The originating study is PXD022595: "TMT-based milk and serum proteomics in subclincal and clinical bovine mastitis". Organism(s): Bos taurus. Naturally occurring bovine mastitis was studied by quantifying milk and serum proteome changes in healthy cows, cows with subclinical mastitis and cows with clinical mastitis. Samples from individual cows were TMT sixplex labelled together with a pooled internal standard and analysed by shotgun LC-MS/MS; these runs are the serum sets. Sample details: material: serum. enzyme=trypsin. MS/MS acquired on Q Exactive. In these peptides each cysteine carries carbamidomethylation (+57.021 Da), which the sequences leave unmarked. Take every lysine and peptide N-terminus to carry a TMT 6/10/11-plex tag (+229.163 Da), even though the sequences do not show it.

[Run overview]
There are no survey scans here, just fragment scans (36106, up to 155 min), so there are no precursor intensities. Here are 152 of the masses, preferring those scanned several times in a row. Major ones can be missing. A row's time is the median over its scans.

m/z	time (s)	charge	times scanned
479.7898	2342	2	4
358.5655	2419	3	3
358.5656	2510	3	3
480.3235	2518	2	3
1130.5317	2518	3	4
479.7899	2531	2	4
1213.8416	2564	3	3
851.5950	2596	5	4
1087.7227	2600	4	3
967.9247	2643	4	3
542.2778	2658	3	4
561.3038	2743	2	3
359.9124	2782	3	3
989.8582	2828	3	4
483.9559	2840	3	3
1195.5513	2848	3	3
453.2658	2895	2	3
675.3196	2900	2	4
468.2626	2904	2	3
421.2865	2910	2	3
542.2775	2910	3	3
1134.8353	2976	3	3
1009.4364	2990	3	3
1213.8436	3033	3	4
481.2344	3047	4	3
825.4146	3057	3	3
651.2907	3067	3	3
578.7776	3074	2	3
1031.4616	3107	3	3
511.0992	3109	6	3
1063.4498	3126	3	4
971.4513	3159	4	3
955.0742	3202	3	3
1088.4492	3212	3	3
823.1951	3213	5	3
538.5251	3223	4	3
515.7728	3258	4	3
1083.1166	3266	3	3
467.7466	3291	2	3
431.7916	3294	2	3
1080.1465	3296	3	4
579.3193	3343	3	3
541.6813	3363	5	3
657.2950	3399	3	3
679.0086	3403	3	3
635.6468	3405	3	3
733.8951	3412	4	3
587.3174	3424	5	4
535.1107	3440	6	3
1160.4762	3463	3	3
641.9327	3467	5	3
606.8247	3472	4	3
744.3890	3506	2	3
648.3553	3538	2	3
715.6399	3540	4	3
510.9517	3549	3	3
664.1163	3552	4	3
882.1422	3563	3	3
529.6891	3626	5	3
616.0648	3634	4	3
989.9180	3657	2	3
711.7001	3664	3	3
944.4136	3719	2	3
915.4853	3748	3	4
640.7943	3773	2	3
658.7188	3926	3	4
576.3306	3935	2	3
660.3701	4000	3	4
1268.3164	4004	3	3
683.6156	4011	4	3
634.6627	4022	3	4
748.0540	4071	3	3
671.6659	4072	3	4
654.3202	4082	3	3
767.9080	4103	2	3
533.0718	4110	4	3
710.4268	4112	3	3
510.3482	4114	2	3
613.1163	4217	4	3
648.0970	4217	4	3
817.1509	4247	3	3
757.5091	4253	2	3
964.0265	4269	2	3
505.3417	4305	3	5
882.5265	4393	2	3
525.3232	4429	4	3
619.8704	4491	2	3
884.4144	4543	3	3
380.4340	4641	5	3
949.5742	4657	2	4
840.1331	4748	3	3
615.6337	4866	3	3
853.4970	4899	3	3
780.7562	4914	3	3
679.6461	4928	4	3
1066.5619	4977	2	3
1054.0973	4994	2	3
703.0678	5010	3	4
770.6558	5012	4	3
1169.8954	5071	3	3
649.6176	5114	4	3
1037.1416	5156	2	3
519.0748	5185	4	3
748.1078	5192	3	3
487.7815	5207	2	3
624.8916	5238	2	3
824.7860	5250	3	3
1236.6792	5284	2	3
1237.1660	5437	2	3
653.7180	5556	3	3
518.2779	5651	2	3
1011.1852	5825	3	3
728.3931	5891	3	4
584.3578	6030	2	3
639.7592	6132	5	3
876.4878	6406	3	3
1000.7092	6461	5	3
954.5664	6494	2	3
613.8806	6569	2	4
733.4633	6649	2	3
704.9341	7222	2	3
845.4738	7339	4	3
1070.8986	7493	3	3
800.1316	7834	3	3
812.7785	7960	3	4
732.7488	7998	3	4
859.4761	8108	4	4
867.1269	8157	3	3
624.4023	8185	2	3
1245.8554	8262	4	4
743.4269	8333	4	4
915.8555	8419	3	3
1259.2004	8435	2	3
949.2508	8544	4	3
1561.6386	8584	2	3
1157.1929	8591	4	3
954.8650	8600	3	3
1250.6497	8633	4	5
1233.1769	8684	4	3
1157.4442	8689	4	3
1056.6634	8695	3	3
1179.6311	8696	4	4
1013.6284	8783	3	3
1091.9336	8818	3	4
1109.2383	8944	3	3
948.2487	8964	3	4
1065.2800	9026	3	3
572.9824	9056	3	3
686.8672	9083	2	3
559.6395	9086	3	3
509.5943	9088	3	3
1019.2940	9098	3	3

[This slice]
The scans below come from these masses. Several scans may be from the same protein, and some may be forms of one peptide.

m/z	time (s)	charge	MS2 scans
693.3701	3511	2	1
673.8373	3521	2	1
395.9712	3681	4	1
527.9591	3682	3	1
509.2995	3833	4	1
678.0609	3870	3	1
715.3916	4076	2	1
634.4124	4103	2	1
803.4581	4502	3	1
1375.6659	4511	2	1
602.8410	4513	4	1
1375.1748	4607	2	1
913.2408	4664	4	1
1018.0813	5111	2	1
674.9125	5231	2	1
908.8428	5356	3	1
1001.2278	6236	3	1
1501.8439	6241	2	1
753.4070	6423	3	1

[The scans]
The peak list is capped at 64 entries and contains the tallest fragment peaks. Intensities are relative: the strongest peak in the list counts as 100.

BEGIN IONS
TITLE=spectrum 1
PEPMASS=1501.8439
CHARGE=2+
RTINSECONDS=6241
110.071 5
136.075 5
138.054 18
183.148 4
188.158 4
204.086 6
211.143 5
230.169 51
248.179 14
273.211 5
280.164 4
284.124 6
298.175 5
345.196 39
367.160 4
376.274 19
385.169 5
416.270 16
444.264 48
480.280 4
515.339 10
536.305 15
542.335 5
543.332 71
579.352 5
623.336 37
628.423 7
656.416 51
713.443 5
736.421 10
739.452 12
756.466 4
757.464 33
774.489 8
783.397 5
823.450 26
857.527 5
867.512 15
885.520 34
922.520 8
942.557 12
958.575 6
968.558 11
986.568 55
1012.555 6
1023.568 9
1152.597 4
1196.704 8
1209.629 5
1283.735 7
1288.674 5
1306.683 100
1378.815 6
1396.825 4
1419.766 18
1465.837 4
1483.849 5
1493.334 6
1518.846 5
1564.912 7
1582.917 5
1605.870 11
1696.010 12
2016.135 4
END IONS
Peak annotations:
- 376.27: y1 +K
- 536.31: y2 +C
- 623.34: y3 +S
- 736.42: y4 +I
- 823.45: y5 +S
- 922.52: y6 +V
- 1023.57: y7 +T
- 1209.63: y9 +GE
- 1306.68: y10 +P
- 1419.77: y11 +I
- 1518.85: y12 +V
- 1605.87: y13 +S
- 2016.14: y17
- 345.20: b1 +D
- 444.26: b2 +V
- 543.33: b3 +V
- 656.42: b4 +L
- 757.46: b5 +T
- 885.52: b6 +Q
- 986.57: b7 +T
- 1196.70: b9 +PL
- 1283.74: b10 +S
- 1396.83: b11 +L
- 1483.85: b12 +S
- 1582.92: b13 +V
- 1696.01: b14 +I
- 1288.67: y10-18
- 739.45: b5-18
- 867.51: b6-18
- 968.56: b7-18
- 1378.82: b11-18
- 1465.84: b12-18
- 1564.91: b13-18
- 416.27: a2
- 515.34: a3
- 628.42: a4
- 857.53: a6
- 958.58: a7
- 183.15: internal-PL-28
- 211.14: internal-PL
- 280.16: internal-PLS-18
- 284.12: internal-PGE
- 298.18: internal-PLS
- 385.17: internal-PGET
- 230.17: intact tag
Assignment: DVVLTQTPLSLSVIPGETVSISCK isolated at M+1
Probability correct: 0.99
Source protein: a variant or close relative of IGK protein (IGK, Q05B55)

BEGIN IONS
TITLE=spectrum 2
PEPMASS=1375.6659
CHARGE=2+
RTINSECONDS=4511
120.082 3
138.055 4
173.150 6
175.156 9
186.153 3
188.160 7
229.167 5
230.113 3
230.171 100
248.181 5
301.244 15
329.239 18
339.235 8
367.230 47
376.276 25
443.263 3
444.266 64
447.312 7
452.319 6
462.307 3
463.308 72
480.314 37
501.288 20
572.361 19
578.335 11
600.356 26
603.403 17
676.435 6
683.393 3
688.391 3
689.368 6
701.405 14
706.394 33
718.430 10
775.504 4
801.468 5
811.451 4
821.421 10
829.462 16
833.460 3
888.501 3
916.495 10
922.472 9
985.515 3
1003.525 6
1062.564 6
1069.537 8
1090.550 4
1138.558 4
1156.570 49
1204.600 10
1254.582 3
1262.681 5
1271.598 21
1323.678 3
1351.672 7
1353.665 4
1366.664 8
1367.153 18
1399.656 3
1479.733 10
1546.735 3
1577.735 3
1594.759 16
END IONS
Peak annotations:
- 376.28: y1 +K
- 463.31: y2 +S
- 578.34: y3 +D
- 706.39: y4 +Q
- 821.42: y5 +D
- 922.47: y6 +T
- 1069.54: y7 +F
- 1156.57: y8 +S
- 1271.60: y9 +N[Deamidated]
- 1399.66: y10 +Q
- 1546.74: y11 +F
- 329.24: b1 +V
- 444.27: b2 +D
- 501.29: b3 +G
- 600.36: b4 +V
- 701.41: b5 +T
- 829.46: b6 +Q
- 916.50: b7 +S
- 1003.53: b8 +S
- 1090.55: b9 +S
- 1204.60: b10 +N
- 1351.67: b11 +F
- 1479.73: b12 +Q
- 1594.76: b13 +N[Deamidated]
- 688.39: y4-18
- 689.37: y4-17
- 1138.56: y8-18
- 683.39: b5-18
- 811.45: b6-18
- 985.52: b8-18
- 1577.74: b13-17
- 301.24: a1
- 572.36: a4
- 801.47: a6
- 888.50: a7
- 1062.56: a9
- 1323.68: a11
- 1366.66: precursor-18(2+)
- 1367.15: precursor-17(2+)
- 230.11: internal-TQ
- 120.08: imm(F)
- 230.17: intact tag
Assignment: VDGVTQSSSNFQN[Deamidated]SFTDQDSK
Probability correct: 0.99
Source protein: IGK protein (IGK, Q05B55)

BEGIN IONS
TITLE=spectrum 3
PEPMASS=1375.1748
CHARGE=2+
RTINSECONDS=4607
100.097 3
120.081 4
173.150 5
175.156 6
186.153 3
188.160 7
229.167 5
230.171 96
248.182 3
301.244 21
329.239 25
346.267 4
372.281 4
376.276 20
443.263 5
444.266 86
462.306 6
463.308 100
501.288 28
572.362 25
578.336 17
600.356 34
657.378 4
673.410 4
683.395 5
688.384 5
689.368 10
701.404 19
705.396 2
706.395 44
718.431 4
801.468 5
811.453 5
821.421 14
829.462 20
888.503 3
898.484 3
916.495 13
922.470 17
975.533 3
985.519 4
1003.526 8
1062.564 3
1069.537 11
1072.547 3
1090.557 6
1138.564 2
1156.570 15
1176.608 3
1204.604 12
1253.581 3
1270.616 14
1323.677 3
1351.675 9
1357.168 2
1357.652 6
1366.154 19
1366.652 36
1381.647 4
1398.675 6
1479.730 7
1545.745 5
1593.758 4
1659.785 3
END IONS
Relative to scan 2, the neutral mass is about 0.98 Da lighter. The peaks in common include that scan's y1, y2, y3, y4, y5, y6, y7 and y8. Shifted by that mass: that scan's y9 to 1270.62, y10 to 1398.68, y11 to 1545.75.
Peak annotations:
- 376.28: y1 +K
- 463.31: y2 +S
- 578.34: y3 +D
- 706.40: y4 +Q
- 821.42: y5 +D
- 922.47: y6 +T
- 1069.54: y7 +F
- 1156.57: y8 +S
- 1270.62: y9 +N
- 1398.68: y10 +Q
- 1545.75: y11 +F
- 1659.79: y12 +N
- 329.24: b1 +V
- 444.27: b2 +D
- 501.29: b3 +G
- 600.36: b4 +V
- 701.40: b5 +T
- 829.46: b6 +Q
- 916.50: b7 +S
- 1003.53: b8 +S
- 1090.56: b9 +S
- 1204.60: b10 +N
- 1351.68: b11 +F
- 1479.73: b12 +Q
- 688.38: y4-18
- 689.37: y4-17
- 1138.56: y8-18
- 1253.58: y9-17
- 1381.65: y10-17
- 683.40: b5-18
- 811.45: b6-18
- 898.48: b7-18
- 985.52: b8-18
- 1072.55: b9-18
- 301.24: a1
- 572.36: a4
- 673.41: a5
- 801.47: a6
- 888.50: a7
- 975.53: a8
- 1062.56: a9
- 1176.61: a10
- 1323.68: a11
- 1366.65: precursor-17(2+)
- 120.08: imm(F)
- 230.17: intact tag
Assignment: VDGVTQSSSNFQNSFTDQDSK
Probability correct: 0.99
Source protein: IGK protein (IGK, Q05B55)

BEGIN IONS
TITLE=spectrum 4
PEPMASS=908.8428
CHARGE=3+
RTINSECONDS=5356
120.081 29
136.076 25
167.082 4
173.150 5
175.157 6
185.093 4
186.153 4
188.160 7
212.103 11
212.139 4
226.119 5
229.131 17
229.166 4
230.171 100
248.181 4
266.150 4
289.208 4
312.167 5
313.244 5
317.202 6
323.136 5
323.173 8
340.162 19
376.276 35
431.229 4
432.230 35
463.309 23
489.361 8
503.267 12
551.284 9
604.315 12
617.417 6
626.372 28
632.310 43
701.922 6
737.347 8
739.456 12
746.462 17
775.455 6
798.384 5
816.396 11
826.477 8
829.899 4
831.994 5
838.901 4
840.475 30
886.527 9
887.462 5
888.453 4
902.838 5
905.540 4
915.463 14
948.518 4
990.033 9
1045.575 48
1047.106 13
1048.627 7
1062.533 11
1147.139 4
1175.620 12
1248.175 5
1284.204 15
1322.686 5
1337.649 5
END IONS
Peak annotations:
- 376.28: y1 +K
- 489.36: y2 +L
- 617.42: y3 +Q
- 746.46: y4 +E
- 948.52: y6 +SD
- 1045.58: y7 +P
- 701.92: y8(2+) +K
- 775.46: y9(2+) +F
- 831.99: y10(2+) +L
- 1047.11: y14(2+)
- 1147.14: y16(2+) +AE
- 317.20: b1 +S
- 432.23: b2 +D
- 503.27: b3 +A
- 632.31: b4 +E
- 816.40: b6 +PS
- 915.46: b7 +V
- 1062.53: b8 +F
- 1175.62: b9 +L
- 1322.69: b10 +F
- 840.48: b11(2+) +K
- 990.03: b14(2+) +PSD
- 798.38: b6-18
- 289.21: a1
- 604.32: a4
- 887.46: a7
- 902.84: precursor-18(3+)
- 167.08: internal-PS-18
- 185.09: internal-PS
- 431.23: internal-PSVF
- 120.08: imm(F)
- 230.17: intact tag
Assignment: SDAEPSVFLFKPSDEQLK
Probability correct: 0.99
Source protein: IGK protein (IGK, Q05B55)

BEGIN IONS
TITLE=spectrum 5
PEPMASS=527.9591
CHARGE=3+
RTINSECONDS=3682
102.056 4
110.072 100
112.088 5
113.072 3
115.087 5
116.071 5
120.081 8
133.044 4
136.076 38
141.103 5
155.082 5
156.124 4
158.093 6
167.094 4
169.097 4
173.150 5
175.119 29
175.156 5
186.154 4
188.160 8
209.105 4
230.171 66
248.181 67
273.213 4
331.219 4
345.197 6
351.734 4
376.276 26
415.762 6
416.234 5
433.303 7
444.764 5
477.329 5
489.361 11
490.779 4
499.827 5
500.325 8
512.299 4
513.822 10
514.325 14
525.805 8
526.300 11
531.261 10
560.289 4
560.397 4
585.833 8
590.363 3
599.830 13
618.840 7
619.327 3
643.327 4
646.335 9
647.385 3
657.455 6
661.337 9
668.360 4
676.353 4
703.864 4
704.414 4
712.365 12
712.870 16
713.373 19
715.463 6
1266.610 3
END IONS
Peak annotations:
- 175.12: y1 +R
- 525.81: y6(2+)
- 618.84: y8(2+) +AD
- 345.20: b1 +D
- 416.23: b2 +A
- 531.26: b3 +D
- 444.76: b4(2+) +K
- 526.30: b5(2+) +Y
- 599.83: b6(2+) +F
- 668.36: b7(2+) +H
- 158.09: y1-17
- 110.07: imm(H)
- 112.09: imm(R-17)
- 120.08: imm(F)
- 136.08: imm(Y)
- 230.17: intact tag
Assignment: DADKYFHAR isolated at M+1
Probability correct: 0.99
Source protein: a variant or close relative of Serum amyloid A protein (SAA1, P35541)

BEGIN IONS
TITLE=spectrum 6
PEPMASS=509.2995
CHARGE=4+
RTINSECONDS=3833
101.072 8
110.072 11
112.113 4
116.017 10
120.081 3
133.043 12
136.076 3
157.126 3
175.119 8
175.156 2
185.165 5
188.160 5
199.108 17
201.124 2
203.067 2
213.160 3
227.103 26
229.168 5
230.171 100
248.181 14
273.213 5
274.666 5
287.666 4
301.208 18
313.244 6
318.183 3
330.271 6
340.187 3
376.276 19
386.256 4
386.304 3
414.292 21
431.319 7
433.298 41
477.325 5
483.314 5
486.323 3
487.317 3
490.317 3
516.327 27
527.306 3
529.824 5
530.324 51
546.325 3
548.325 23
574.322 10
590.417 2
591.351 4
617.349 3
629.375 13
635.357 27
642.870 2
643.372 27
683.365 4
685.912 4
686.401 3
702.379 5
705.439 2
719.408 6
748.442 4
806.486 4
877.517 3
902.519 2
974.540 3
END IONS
Peak annotations:
- 376.28: y1 +K
- 433.30: y2 +G
- 548.33: y3 +N[Deamidated]
- 274.67: y3(2+)
- 635.36: y4 +S
- 318.18: y4(2+)
- 748.44: y5 +I
- 974.54: y7 +PE
- 301.21: b1 +A
- 414.29: b2 +L
- 574.32: b3 +C
- 702.38: b4 +Q
- 530.32: b5(2+) +K
- 643.37: b7(2+) +PE
- 617.35: y4-18
- 273.21: a1
- 546.33: a3
- 199.11: internal-PE-28
- 201.12: internal-IS
- 203.07: internal-SN[Deamidated]
- 227.10: internal-PE
- 340.19: internal-PEI
- 486.32: internal-QK
- 101.07: imm(Q)
- 133.04: imm(C(cam))
- 230.17: intact tag
Assignment: ALCQKPEISN[Deamidated]GK isolated at M+1
Probability correct: 0.90
Source protein: Sushi domain-containing protein (G3N0S9)

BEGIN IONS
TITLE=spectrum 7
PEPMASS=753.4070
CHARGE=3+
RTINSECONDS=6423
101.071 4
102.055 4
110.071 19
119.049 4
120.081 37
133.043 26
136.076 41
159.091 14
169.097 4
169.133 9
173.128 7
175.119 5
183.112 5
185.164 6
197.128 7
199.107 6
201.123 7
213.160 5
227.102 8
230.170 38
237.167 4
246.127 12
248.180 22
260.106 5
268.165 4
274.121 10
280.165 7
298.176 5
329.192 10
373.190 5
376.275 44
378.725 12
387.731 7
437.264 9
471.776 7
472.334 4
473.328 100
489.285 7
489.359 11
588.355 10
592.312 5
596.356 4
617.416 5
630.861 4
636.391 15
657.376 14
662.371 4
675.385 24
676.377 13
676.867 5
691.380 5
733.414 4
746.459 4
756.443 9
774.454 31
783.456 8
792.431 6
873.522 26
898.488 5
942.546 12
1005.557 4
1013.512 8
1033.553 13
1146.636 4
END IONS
Peak annotations:
- 376.28: y1 +K
- 473.33: y2 +P
- 237.17: y2(2+)
- 636.39: y3 +Y
- 783.46: y4 +F
- 898.49: y5 +D
- 1013.51: y6 +N[Deamidated]
- 489.29: b3 +TGT
- 588.36: b4 +V
- 675.39: b5 +S
- 774.45: b6 +V
- 873.52: b7 +V
- 1033.55: b8 +C
- 1146.64: b9 +L
- 657.38: b5-18
- 756.44: b6-18
- 746.46: a6
- 1005.56: a8
- 173.13: internal-TV-28
- 183.11: internal-TV-18
- 185.16: internal-LV-28
- 201.12: internal-TV
- 213.16: internal-LV
- 246.13: internal-CL-28
- 260.11: internal-VC
- 274.12: internal-CL
- 373.19: internal-VCL
- 120.08: imm(F)
- 133.04: imm(C(cam))
- 136.08: imm(Y)
- 230.17: intact tag
Assignment: TGTVSVVCLVN[Deamidated]DFYPK
Probability correct: 0.98
Source protein: IGK protein (IGK, Q05B55)

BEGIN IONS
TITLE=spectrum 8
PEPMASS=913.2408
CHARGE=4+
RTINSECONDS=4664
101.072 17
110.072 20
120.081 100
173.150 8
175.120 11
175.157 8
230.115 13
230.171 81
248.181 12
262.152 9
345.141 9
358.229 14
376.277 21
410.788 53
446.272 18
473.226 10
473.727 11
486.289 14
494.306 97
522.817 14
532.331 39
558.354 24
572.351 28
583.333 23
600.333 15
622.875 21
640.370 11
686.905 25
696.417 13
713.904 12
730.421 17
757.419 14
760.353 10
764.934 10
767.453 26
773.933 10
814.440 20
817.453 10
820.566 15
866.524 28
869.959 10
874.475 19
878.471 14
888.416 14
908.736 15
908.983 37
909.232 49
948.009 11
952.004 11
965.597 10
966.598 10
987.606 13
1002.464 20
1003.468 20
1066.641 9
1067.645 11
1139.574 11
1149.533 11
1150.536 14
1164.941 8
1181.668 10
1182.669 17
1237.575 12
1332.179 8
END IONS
Peak annotations:
- 376.28: y1 +K
- 820.57: y3 +SK
- 410.79: y3(2+)
- 532.33: y5(2+) +QD
- 640.37: y7(2+) +TD
- 713.90: y8(2+) +F
- 757.42: y9(2+) +S
- 814.44: y10(2+) +N
- 878.47: y11(2+) +Q
- 952.00: y12(2+) +F
- 1139.57: y16(2+)
- 1332.18: y20(2+)
- 987.61: b4
- 494.31: b4(2+)
- 522.82: b5(2+) +G
- 572.35: b6(2+) +V
- 622.88: b7(2+) +T
- 686.91: b8(2+) +Q
- 730.42: b9(2+) +S
- 773.93: b10(2+) +S
- 817.45: b11(2+) +S
- 874.48: b12(2+) +N
- 948.01: b13(2+) +F
- 869.96: y11-17(2+)
- 764.93: b10-18(2+)
- 908.74: precursor-18(4+)
- 908.98: precursor-17(4+)
- 230.12: internal-TQ
- 345.14: internal-TDQ
- 101.07: imm(Q)
- 120.08: imm(F)
- 230.17: intact tag
- 909.23: precursor-17(4+) isotope
Assignment: WKVDGVTQSSSNFQNSFTDQDSKK
Probability correct: 0.99
Source protein: IGK protein (IGK, Q05B55)
Likely also present: QQNCQGGFSSTQDTVVALHALSR (3+), giving y1 175.12, y2 262.15, y4 446.27, b2 486.29, y5 583.33, b3 600.33, y6 696.42, y7 767.45, y8 866.52, b5 888.42, y9 965.60, b7 1002.46, y10 1066.64, b8 1149.53, y11 1181.67

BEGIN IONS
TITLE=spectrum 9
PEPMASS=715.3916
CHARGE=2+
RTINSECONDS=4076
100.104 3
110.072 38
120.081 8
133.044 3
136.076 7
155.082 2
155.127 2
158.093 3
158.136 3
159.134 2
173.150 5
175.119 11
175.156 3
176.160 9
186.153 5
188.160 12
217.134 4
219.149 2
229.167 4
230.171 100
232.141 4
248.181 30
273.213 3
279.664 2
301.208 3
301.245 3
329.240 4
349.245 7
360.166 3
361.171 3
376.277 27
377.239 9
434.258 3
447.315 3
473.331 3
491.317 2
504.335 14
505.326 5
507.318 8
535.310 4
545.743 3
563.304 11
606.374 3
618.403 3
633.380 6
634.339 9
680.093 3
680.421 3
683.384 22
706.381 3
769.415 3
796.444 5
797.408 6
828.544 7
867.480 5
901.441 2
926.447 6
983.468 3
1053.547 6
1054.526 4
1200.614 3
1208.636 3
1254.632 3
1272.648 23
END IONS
Peak annotations:
- 376.28: y1 +K
- 447.32: y2 +A
- 504.34: y3 +G
- 633.38: y4 +E
- 796.44: y5 +Y
- 867.48: y6 +A
- 1053.55: y8 +GE
- 377.24: b1 +F
- 434.26: b2 +G
- 563.30: b3 +E
- 634.34: b4 +A
- 797.41: b5 +Y
- 926.45: b6 +E
- 983.47: b7 +G
- 349.25: a1
- 535.31: a3
- 769.42: a5
- 706.38: precursor-18(2+)
- 120.08: imm(F)
- 136.08: imm(Y)
- 230.17: intact tag
Assignment: FGEAYEGAK
Probability correct: 0.99
Source protein: Serum amyloid A protein (SAA1, P35541)

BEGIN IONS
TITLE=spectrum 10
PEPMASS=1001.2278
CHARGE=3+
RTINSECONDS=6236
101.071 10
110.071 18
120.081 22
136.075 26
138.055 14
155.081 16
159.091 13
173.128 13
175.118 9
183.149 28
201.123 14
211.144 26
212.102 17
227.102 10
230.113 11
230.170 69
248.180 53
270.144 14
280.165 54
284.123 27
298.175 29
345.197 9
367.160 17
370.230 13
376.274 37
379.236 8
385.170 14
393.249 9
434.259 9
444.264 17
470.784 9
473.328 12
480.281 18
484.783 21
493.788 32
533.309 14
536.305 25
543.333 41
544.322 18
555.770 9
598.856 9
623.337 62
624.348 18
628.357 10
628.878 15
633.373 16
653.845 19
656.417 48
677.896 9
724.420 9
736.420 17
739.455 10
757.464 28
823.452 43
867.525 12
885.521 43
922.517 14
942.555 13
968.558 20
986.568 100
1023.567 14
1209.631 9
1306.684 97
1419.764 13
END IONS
Peak annotations:
- 376.27: y1 +K
- 536.31: y2 +C
- 623.34: y3 +S
- 736.42: y4 +I
- 823.45: y5 +S
- 922.52: y6 +V
- 1023.57: y7 +T
- 1209.63: y9 +GE
- 1306.68: y10 +P
- 653.85: y10(2+)
- 1419.76: y11 +I
- 345.20: b1 +D
- 444.26: b2 +V
- 543.33: b3 +V
- 656.42: b4 +L
- 757.46: b5 +T
- 885.52: b6 +Q
- 986.57: b7 +T
- 739.46: b5-18
- 968.56: b7-18
- 155.08: internal-PG
- 173.13: internal-LS-28
- 183.15: internal-PL-28
- 201.12: internal-LS
- 211.14: internal-PL
- 212.10: internal-TQ-18
- 230.11: internal-TQ
- 280.17: internal-PLS-18
- 284.12: internal-PGE
- 298.18: internal-PLS
- 385.17: internal-PGET
- 101.07: imm(Q)
- 230.17: intact tag
Assignment: DVVLTQTPLSLSVIPGETVSISCK
Probability correct: 0.90
Source protein: a variant or close relative of IGK protein (IGK, Q05B55)

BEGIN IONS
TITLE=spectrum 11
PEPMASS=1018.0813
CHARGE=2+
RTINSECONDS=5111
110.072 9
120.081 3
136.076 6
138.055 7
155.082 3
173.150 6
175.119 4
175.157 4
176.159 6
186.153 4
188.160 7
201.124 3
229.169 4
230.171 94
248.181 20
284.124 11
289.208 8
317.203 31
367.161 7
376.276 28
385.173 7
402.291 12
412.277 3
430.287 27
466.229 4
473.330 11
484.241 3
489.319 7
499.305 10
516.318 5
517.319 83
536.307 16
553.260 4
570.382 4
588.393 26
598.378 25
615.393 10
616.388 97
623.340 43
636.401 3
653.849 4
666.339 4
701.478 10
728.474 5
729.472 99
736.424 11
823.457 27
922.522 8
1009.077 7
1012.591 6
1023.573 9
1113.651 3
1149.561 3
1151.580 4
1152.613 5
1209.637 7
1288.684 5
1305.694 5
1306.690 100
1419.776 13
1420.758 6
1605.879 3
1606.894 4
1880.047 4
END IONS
Relative to scan 10, the neutral mass is about 966.51 Da lighter. The peaks in common include that scan's y4, y5, y6, y7, y9, y10, y10(2+) and y11.
Peak annotations:
- 376.28: y1 +K
- 536.31: y2 +C
- 623.34: y3 +S
- 736.42: y4 +I
- 823.46: y5 +S
- 922.52: y6 +V
- 1023.57: y7 +T
- 1152.61: y8 +E
- 1209.64: y9 +G
- 1306.69: y10 +P
- 653.85: y10(2+)
- 1419.78: y11 +I
- 1605.88: y13 +SV
- 317.20: b1 +S
- 430.29: b2 +L
- 517.32: b3 +S
- 616.39: b4 +V
- 729.47: b5 +I
- 1012.59: b8 +PGE
- 1288.68: y10-18
- 412.28: b2-18
- 499.31: b3-18
- 598.38: b4-18
- 289.21: a1
- 402.29: a2
- 588.39: a4
- 701.48: a5
- 1009.08: precursor-18(2+)
- 155.08: internal-PG
- 201.12: internal-LS
- 284.12: internal-PGE
- 385.17: internal-PGET
- 484.24: internal-PGETV
- 230.17: intact tag
- 1606.89: y13 isotope
Assignment: SLSVIPGETVSISCK
Probability correct: 0.99
Source protein: a variant or close relative of IGK protein (IGK, Q05B55)

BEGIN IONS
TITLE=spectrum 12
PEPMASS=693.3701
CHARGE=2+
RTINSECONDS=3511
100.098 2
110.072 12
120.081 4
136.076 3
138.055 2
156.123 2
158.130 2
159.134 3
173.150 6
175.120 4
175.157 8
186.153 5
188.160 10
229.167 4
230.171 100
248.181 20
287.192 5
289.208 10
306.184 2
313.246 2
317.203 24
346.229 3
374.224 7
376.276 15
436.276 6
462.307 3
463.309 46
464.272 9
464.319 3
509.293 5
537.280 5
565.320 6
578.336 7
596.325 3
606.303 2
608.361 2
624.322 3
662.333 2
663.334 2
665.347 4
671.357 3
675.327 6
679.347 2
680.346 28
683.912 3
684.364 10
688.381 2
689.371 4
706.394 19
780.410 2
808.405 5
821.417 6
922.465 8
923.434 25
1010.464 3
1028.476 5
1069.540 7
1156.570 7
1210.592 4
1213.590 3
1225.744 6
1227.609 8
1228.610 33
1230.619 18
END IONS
Against scan 3, the neutral mass is about 1363.61 Da lighter. Shared peaks include that scan's y1, y2, y3, y4, y5, y6 and y7.
Peak annotations:
- 376.28: y1 +K
- 463.31: y2 +S
- 578.34: y3 +D
- 706.39: y4 +Q
- 821.42: y5 +D
- 922.47: y6 +T
- 1069.54: y7 +F
- 317.20: b1 +S
- 464.27: b2 +F
- 565.32: b3 +T
- 680.35: b4 +D
- 808.41: b5 +Q
- 923.43: b6 +D
- 1010.46: b7 +S
- 688.38: y4-18
- 689.37: y4-17
- 662.33: b4-18
- 289.21: a1
- 436.28: a2
- 780.41: a5
- 684.36: precursor-18(2+)
- 120.08: imm(F)
- 230.17: intact tag
Assignment: SFTDQDSK
Probability correct: 0.99
Source protein: IGK protein (IGK, Q05B55)

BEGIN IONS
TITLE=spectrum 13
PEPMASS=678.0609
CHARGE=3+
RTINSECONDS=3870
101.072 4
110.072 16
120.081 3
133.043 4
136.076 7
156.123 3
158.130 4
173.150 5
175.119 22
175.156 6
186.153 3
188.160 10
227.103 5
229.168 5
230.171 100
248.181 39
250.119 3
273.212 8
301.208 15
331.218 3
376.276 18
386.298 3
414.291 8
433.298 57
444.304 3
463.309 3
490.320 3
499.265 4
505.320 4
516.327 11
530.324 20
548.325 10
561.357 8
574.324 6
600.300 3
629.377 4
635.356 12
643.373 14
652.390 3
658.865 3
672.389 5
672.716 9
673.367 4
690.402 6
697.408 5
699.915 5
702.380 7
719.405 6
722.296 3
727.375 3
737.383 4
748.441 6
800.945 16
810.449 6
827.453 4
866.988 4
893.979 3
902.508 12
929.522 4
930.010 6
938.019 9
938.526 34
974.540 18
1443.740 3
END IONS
Peak annotations:
- 376.28: y1 +K
- 433.30: y2 +G
- 301.21: b1 +A
- 414.29: b2 +L
- 574.32: b3 +C
- 702.38: b4 +Q
- 530.32: b5(2+) +K
- 643.37: b7(2+) +PE
- 699.92: b8(2+) +I
- 800.95: y10-18(2+)
- 273.21: a1
- 386.30: a2
- 672.39: precursor-17(3+)
- 101.07: imm(Q)
- 133.04: imm(C(cam))
- 230.17: intact tag
Assignment: ALCQKPEISNGK
Probability correct: 0.85
Could also be: something else, probability 0.15
Source protein: Sushi domain-containing protein (G3N0S9)

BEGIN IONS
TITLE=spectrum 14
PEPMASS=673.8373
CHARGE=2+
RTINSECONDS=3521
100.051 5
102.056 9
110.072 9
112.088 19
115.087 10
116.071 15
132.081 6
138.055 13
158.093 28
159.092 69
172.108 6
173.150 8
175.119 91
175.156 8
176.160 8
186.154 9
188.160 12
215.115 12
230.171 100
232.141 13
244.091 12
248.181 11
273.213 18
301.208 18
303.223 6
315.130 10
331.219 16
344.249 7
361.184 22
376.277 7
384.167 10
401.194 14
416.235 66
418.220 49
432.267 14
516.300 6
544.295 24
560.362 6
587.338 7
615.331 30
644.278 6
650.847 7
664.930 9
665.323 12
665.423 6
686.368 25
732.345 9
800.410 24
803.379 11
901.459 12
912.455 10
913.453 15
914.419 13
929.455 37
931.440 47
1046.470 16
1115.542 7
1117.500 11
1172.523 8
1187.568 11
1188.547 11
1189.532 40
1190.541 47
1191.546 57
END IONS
Peak annotations:
- 175.12: y1 +R
- 232.14: y2 +G
- 418.22: y3 +W
- 732.35: y6 +ANE
- 803.38: y7 +A
- 931.44: y8 +Q
- 1046.47: y9 +D
- 301.21: b1 +A
- 416.24: b2 +D
- 544.30: b3 +Q
- 615.33: b4 +A
- 686.37: b5 +A
- 800.41: b6 +N
- 929.46: b7 +E
- 1115.54: b8 +W
- 158.09: y1-17
- 215.12: y2-17
- 401.19: y3-17
- 644.28: y5-17
- 914.42: y8-17
- 273.21: a1
- 516.30: a3
- 587.34: a4
- 901.46: a7
- 665.32: precursor-17(2+)
- 244.09: internal-DQ
- 315.13: internal-DQA
- 102.06: imm(E)
- 112.09: imm(R-17)
- 159.09: imm(W)
- 230.17: intact tag
Assignment: ADQAANEWGR
Probability correct: 0.99
Source protein: Serum amyloid A protein (SAA1, P35541)

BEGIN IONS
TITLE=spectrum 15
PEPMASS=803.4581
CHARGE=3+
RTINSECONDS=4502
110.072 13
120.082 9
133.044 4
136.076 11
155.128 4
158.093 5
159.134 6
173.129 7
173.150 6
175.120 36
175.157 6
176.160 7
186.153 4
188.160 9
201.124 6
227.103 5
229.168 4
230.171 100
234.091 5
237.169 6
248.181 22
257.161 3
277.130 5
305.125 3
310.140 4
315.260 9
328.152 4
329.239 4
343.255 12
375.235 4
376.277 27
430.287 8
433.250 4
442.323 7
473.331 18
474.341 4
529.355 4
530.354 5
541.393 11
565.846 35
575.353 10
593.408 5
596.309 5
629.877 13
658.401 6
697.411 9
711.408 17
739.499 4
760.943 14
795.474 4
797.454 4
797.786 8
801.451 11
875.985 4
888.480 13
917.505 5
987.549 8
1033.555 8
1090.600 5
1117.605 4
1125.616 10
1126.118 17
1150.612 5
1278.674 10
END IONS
Peak annotations:
- 175.12: y1 +R
- 375.24: y3 +TV
- 575.35: y5 +TV
- 801.45: y7 +PE
- 888.48: y8 +S
- 987.55: y9 +V
- 1150.61: y10 +Y
- 1278.67: y11 +Q
- 875.99: y13(2+) +KD
- 1033.56: y16(2+) +SVE
- 343.26: b1 +L
- 430.29: b2 +S
- 529.36: b3 +V
- 658.40: b4 +E
- 565.85: b6(2+) +KD
- 629.88: b7(2+) +Q
- 711.41: b8(2+) +Y
- 760.94: b9(2+) +V
- 917.51: b12(2+) +SPE
- 158.09: y1-17
- 257.16: y2-17
- 315.26: a1
- 797.45: precursor-18(3+)
- 797.79: precursor-17(3+)
- 173.13: internal-TV-28
- 201.12: internal-TV
- 227.10: internal-PE
- 310.14: internal-PET-18
- 328.15: internal-PET
- 136.08: imm(Y)
- 230.17: intact tag
Assignment: LSVEKDQYVSPETVTVR
Probability correct: 0.99
Source protein: Sushi domain-containing protein (G3N0S9)

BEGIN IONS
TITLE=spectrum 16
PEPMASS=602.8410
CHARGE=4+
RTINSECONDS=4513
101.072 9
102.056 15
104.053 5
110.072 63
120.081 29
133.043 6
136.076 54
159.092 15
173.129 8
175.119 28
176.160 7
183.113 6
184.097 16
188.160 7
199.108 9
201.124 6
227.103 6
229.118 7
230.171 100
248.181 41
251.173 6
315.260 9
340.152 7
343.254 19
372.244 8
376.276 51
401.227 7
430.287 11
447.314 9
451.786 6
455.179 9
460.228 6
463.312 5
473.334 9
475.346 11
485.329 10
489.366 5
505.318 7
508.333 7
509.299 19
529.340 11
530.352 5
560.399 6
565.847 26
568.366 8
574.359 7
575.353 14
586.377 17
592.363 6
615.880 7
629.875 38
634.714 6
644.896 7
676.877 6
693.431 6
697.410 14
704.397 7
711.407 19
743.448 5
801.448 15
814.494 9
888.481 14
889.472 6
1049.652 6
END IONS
The same neutral mass as scan 15, in a different charge state and at about the same time. Shared peaks include scan 15's b2, b6(2+), b7(2+), b8(2+), y1, y5, y7 and y8.
Peak annotations:
- 175.12: y1 +R
- 575.35: y5
- 704.40: y6 +E
- 801.45: y7 +P
- 401.23: y7(2+)
- 888.48: y8 +S
- 343.25: b1 +L
- 430.29: b2 +S
- 508.33: b5(2+) +VEK
- 565.85: b6(2+) +D
- 629.88: b7(2+) +Q
- 711.41: b8(2+) +Y
- 315.26: a1
- 568.37: internal-VEK-18
- 586.38: internal-VEK
- 101.07: imm(Q)
- 102.06: imm(E)
- 136.08: imm(Y)
- 230.17: intact tag
Assignment: LSVEKDQYVSPETVTVR
Probability correct: 0.99
Source protein: Sushi domain-containing protein (G3N0S9)

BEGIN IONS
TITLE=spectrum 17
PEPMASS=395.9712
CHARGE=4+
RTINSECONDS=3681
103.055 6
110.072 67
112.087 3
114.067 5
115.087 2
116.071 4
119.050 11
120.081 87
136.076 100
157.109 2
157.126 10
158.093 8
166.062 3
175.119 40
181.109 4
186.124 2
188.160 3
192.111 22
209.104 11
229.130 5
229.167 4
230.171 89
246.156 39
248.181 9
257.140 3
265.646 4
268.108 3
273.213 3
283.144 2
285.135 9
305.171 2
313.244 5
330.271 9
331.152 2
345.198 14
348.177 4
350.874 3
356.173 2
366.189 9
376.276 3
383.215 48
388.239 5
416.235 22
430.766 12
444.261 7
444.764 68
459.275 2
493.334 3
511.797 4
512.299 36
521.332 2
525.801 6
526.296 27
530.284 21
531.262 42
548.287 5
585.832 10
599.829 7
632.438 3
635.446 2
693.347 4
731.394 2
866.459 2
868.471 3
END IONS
Peak annotations:
- 175.12: y1 +R
- 246.16: y2 +A
- 383.22: y3 +H
- 192.11: y3(2+)
- 530.28: y4 +F
- 265.65: y4(2+)
- 693.35: y5 +Y
- 525.80: y6(2+) +K
- 350.87: y6(3+)
- 345.20: b1 +D
- 416.24: b2 +A
- 531.26: b3 +D
- 444.76: b4(2+) +K
- 526.30: b5(2+) +Y
- 599.83: b6(2+) +F
- 157.11: y1-18
- 158.09: y1-17
- 229.13: y2-17
- 366.19: y3-17
- 388.24: a2
- 181.11: internal-HA-28
- 209.10: internal-HA
- 257.14: internal-FH-28
- 285.14: internal-FH
- 356.17: internal-FHA
- 493.33: internal-KY-28
- 521.33: internal-KY
- 110.07: imm(H)
- 112.09: imm(R-17)
- 120.08: imm(F)
- 136.08: imm(Y)
- 230.17: intact tag
Assignment: DADKYFHAR
Probability correct: 0.99
Source protein: a variant or close relative of Serum amyloid A protein (SAA1, P35541)

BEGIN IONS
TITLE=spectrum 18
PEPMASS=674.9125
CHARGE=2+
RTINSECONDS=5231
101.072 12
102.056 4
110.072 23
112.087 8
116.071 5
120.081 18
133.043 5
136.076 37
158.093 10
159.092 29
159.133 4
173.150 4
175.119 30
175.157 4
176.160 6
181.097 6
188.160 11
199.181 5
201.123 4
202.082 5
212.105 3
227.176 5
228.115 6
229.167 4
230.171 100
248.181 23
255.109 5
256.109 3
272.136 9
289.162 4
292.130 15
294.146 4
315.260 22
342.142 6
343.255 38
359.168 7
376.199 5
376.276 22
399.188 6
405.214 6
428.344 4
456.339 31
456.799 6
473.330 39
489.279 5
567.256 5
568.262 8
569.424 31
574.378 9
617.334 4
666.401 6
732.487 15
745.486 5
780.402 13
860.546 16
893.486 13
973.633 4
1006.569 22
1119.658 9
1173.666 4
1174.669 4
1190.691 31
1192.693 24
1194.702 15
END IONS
Peak annotations:
- 175.12: y1 +R
- 289.16: y2 +N
- 489.28: y4 +IS
- 617.33: y5 +Q
- 780.40: y6 +Y
- 893.49: y7 +I
- 1006.57: y8 +L
- 343.26: b1 +L
- 456.34: b2 +L
- 569.42: b3 +I
- 732.49: b4 +Y
- 860.55: b5 +Q
- 973.63: b6 +I
- 158.09: y1-17
- 272.14: y2-17
- 359.17: y3-17
- 315.26: a1
- 428.34: a2
- 666.40: precursor-17(2+)
- 405.21: internal-IYQ
- 101.07: imm(Q)
- 112.09: imm(R-17)
- 136.08: imm(Y)
- 230.17: intact tag
Assignment: LLIYQISNR
Probability correct: 0.99
Source protein: a variant or close relative of IGK protein (IGK, Q05B55)

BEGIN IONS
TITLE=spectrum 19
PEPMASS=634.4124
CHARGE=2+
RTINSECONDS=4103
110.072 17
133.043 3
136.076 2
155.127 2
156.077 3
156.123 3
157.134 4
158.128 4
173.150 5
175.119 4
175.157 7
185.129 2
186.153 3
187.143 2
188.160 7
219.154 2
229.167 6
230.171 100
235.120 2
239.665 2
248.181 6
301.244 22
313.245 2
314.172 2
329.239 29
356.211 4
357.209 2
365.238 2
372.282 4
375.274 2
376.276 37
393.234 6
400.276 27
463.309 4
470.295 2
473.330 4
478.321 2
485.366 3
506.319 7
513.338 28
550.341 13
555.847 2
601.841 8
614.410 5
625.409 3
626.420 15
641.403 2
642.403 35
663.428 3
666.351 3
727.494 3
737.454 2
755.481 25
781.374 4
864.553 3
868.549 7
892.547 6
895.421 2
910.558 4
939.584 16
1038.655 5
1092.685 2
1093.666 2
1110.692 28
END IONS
Peak annotations:
- 376.28: y1 +K
- 513.34: y2 +H
- 626.42: y3 +L
- 868.55: y5 +LE
- 939.58: y6 +A
- 470.30: y6(2+)
- 329.24: b1 +V
- 400.28: b2 +A
- 642.40: b4 +LE
- 755.48: b5 +L
- 892.55: b6 +H
- 737.45: y4-18
- 301.24: a1
- 372.28: a2
- 485.37: a3
- 614.41: a4
- 727.49: a5
- 864.55: a6
- 625.41: precursor-18(2+)
- 157.13: internal-AL-28
- 185.13: internal-AL
- 314.17: internal-ALE
- 110.07: imm(H)
- 230.17: intact tag
Assignment: VALELHK
Probability correct: 0.90
Source protein: Sushi domain-containing protein (G3N0S9)
Likely also present: YICDNQDTISSK (3+), giving y2 463.31, b2 506.32, y3 550.34, y4 663.43, b3 666.35, b4 781.37, b5 895.42

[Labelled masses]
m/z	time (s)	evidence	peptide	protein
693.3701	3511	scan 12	SFTDQDSK	IGK
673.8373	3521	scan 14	ADQAANEWGR	SAA1
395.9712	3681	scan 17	DADKYFHAR	a variant or close relative of SAA1
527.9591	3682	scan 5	DADKYFHAR isolated at M+1	a variant or close relative of SAA1
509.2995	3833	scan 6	ALCQKPEISN[Deamidated]GK isolated at M+1	Sushi domain-containing protein (G3N0S9)
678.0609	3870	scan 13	ALCQKPEISNGK	Sushi domain-containing protein (G3N0S9)
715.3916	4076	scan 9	FGEAYEGAK	SAA1
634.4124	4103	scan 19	VALELHK	Sushi domain-containing protein (G3N0S9)
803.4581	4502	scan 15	LSVEKDQYVSPETVTVR	Sushi domain-containing protein (G3N0S9)
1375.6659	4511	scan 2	VDGVTQSSSNFQN[Deamidated]SFTDQDSK	IGK
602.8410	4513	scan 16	LSVEKDQYVSPETVTVR	Sushi domain-containing protein (G3N0S9)
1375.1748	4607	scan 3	VDGVTQSSSNFQNSFTDQDSK	IGK
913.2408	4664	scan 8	WKVDGVTQSSSNFQNSFTDQDSKK	IGK
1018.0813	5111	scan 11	SLSVIPGETVSISCK	a variant or close relative of IGK
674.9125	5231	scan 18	LLIYQISNR	a variant or close relative of IGK
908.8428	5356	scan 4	SDAEPSVFLFKPSDEQLK	IGK
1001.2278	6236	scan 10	DVVLTQTPLSLSVIPGETVSISCK	a variant or close relative of IGK
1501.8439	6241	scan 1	DVVLTQTPLSLSVIPGETVSISCK isolated at M+1	a variant or close relative of IGK
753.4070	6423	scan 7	TGTVSVVCLVN[Deamidated]DFYPK	IGK

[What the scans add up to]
- Scans 1, 2, 3, 4, 7, 8, 10, 11, 12 and 18: 8 peptides of IGK protein (IGK, Q05B55) or of its close relatives.
- Scans 5, 9, 14 and 17: 3 peptides of Serum amyloid A protein (SAA1, P35541) or of its close relatives.
- Scans 6, 13, 15, 16 and 19: 3 peptides of Sushi domain-containing protein (G3N0S9). These scans cover residues 83-111 and 168-174 of its 192 residues.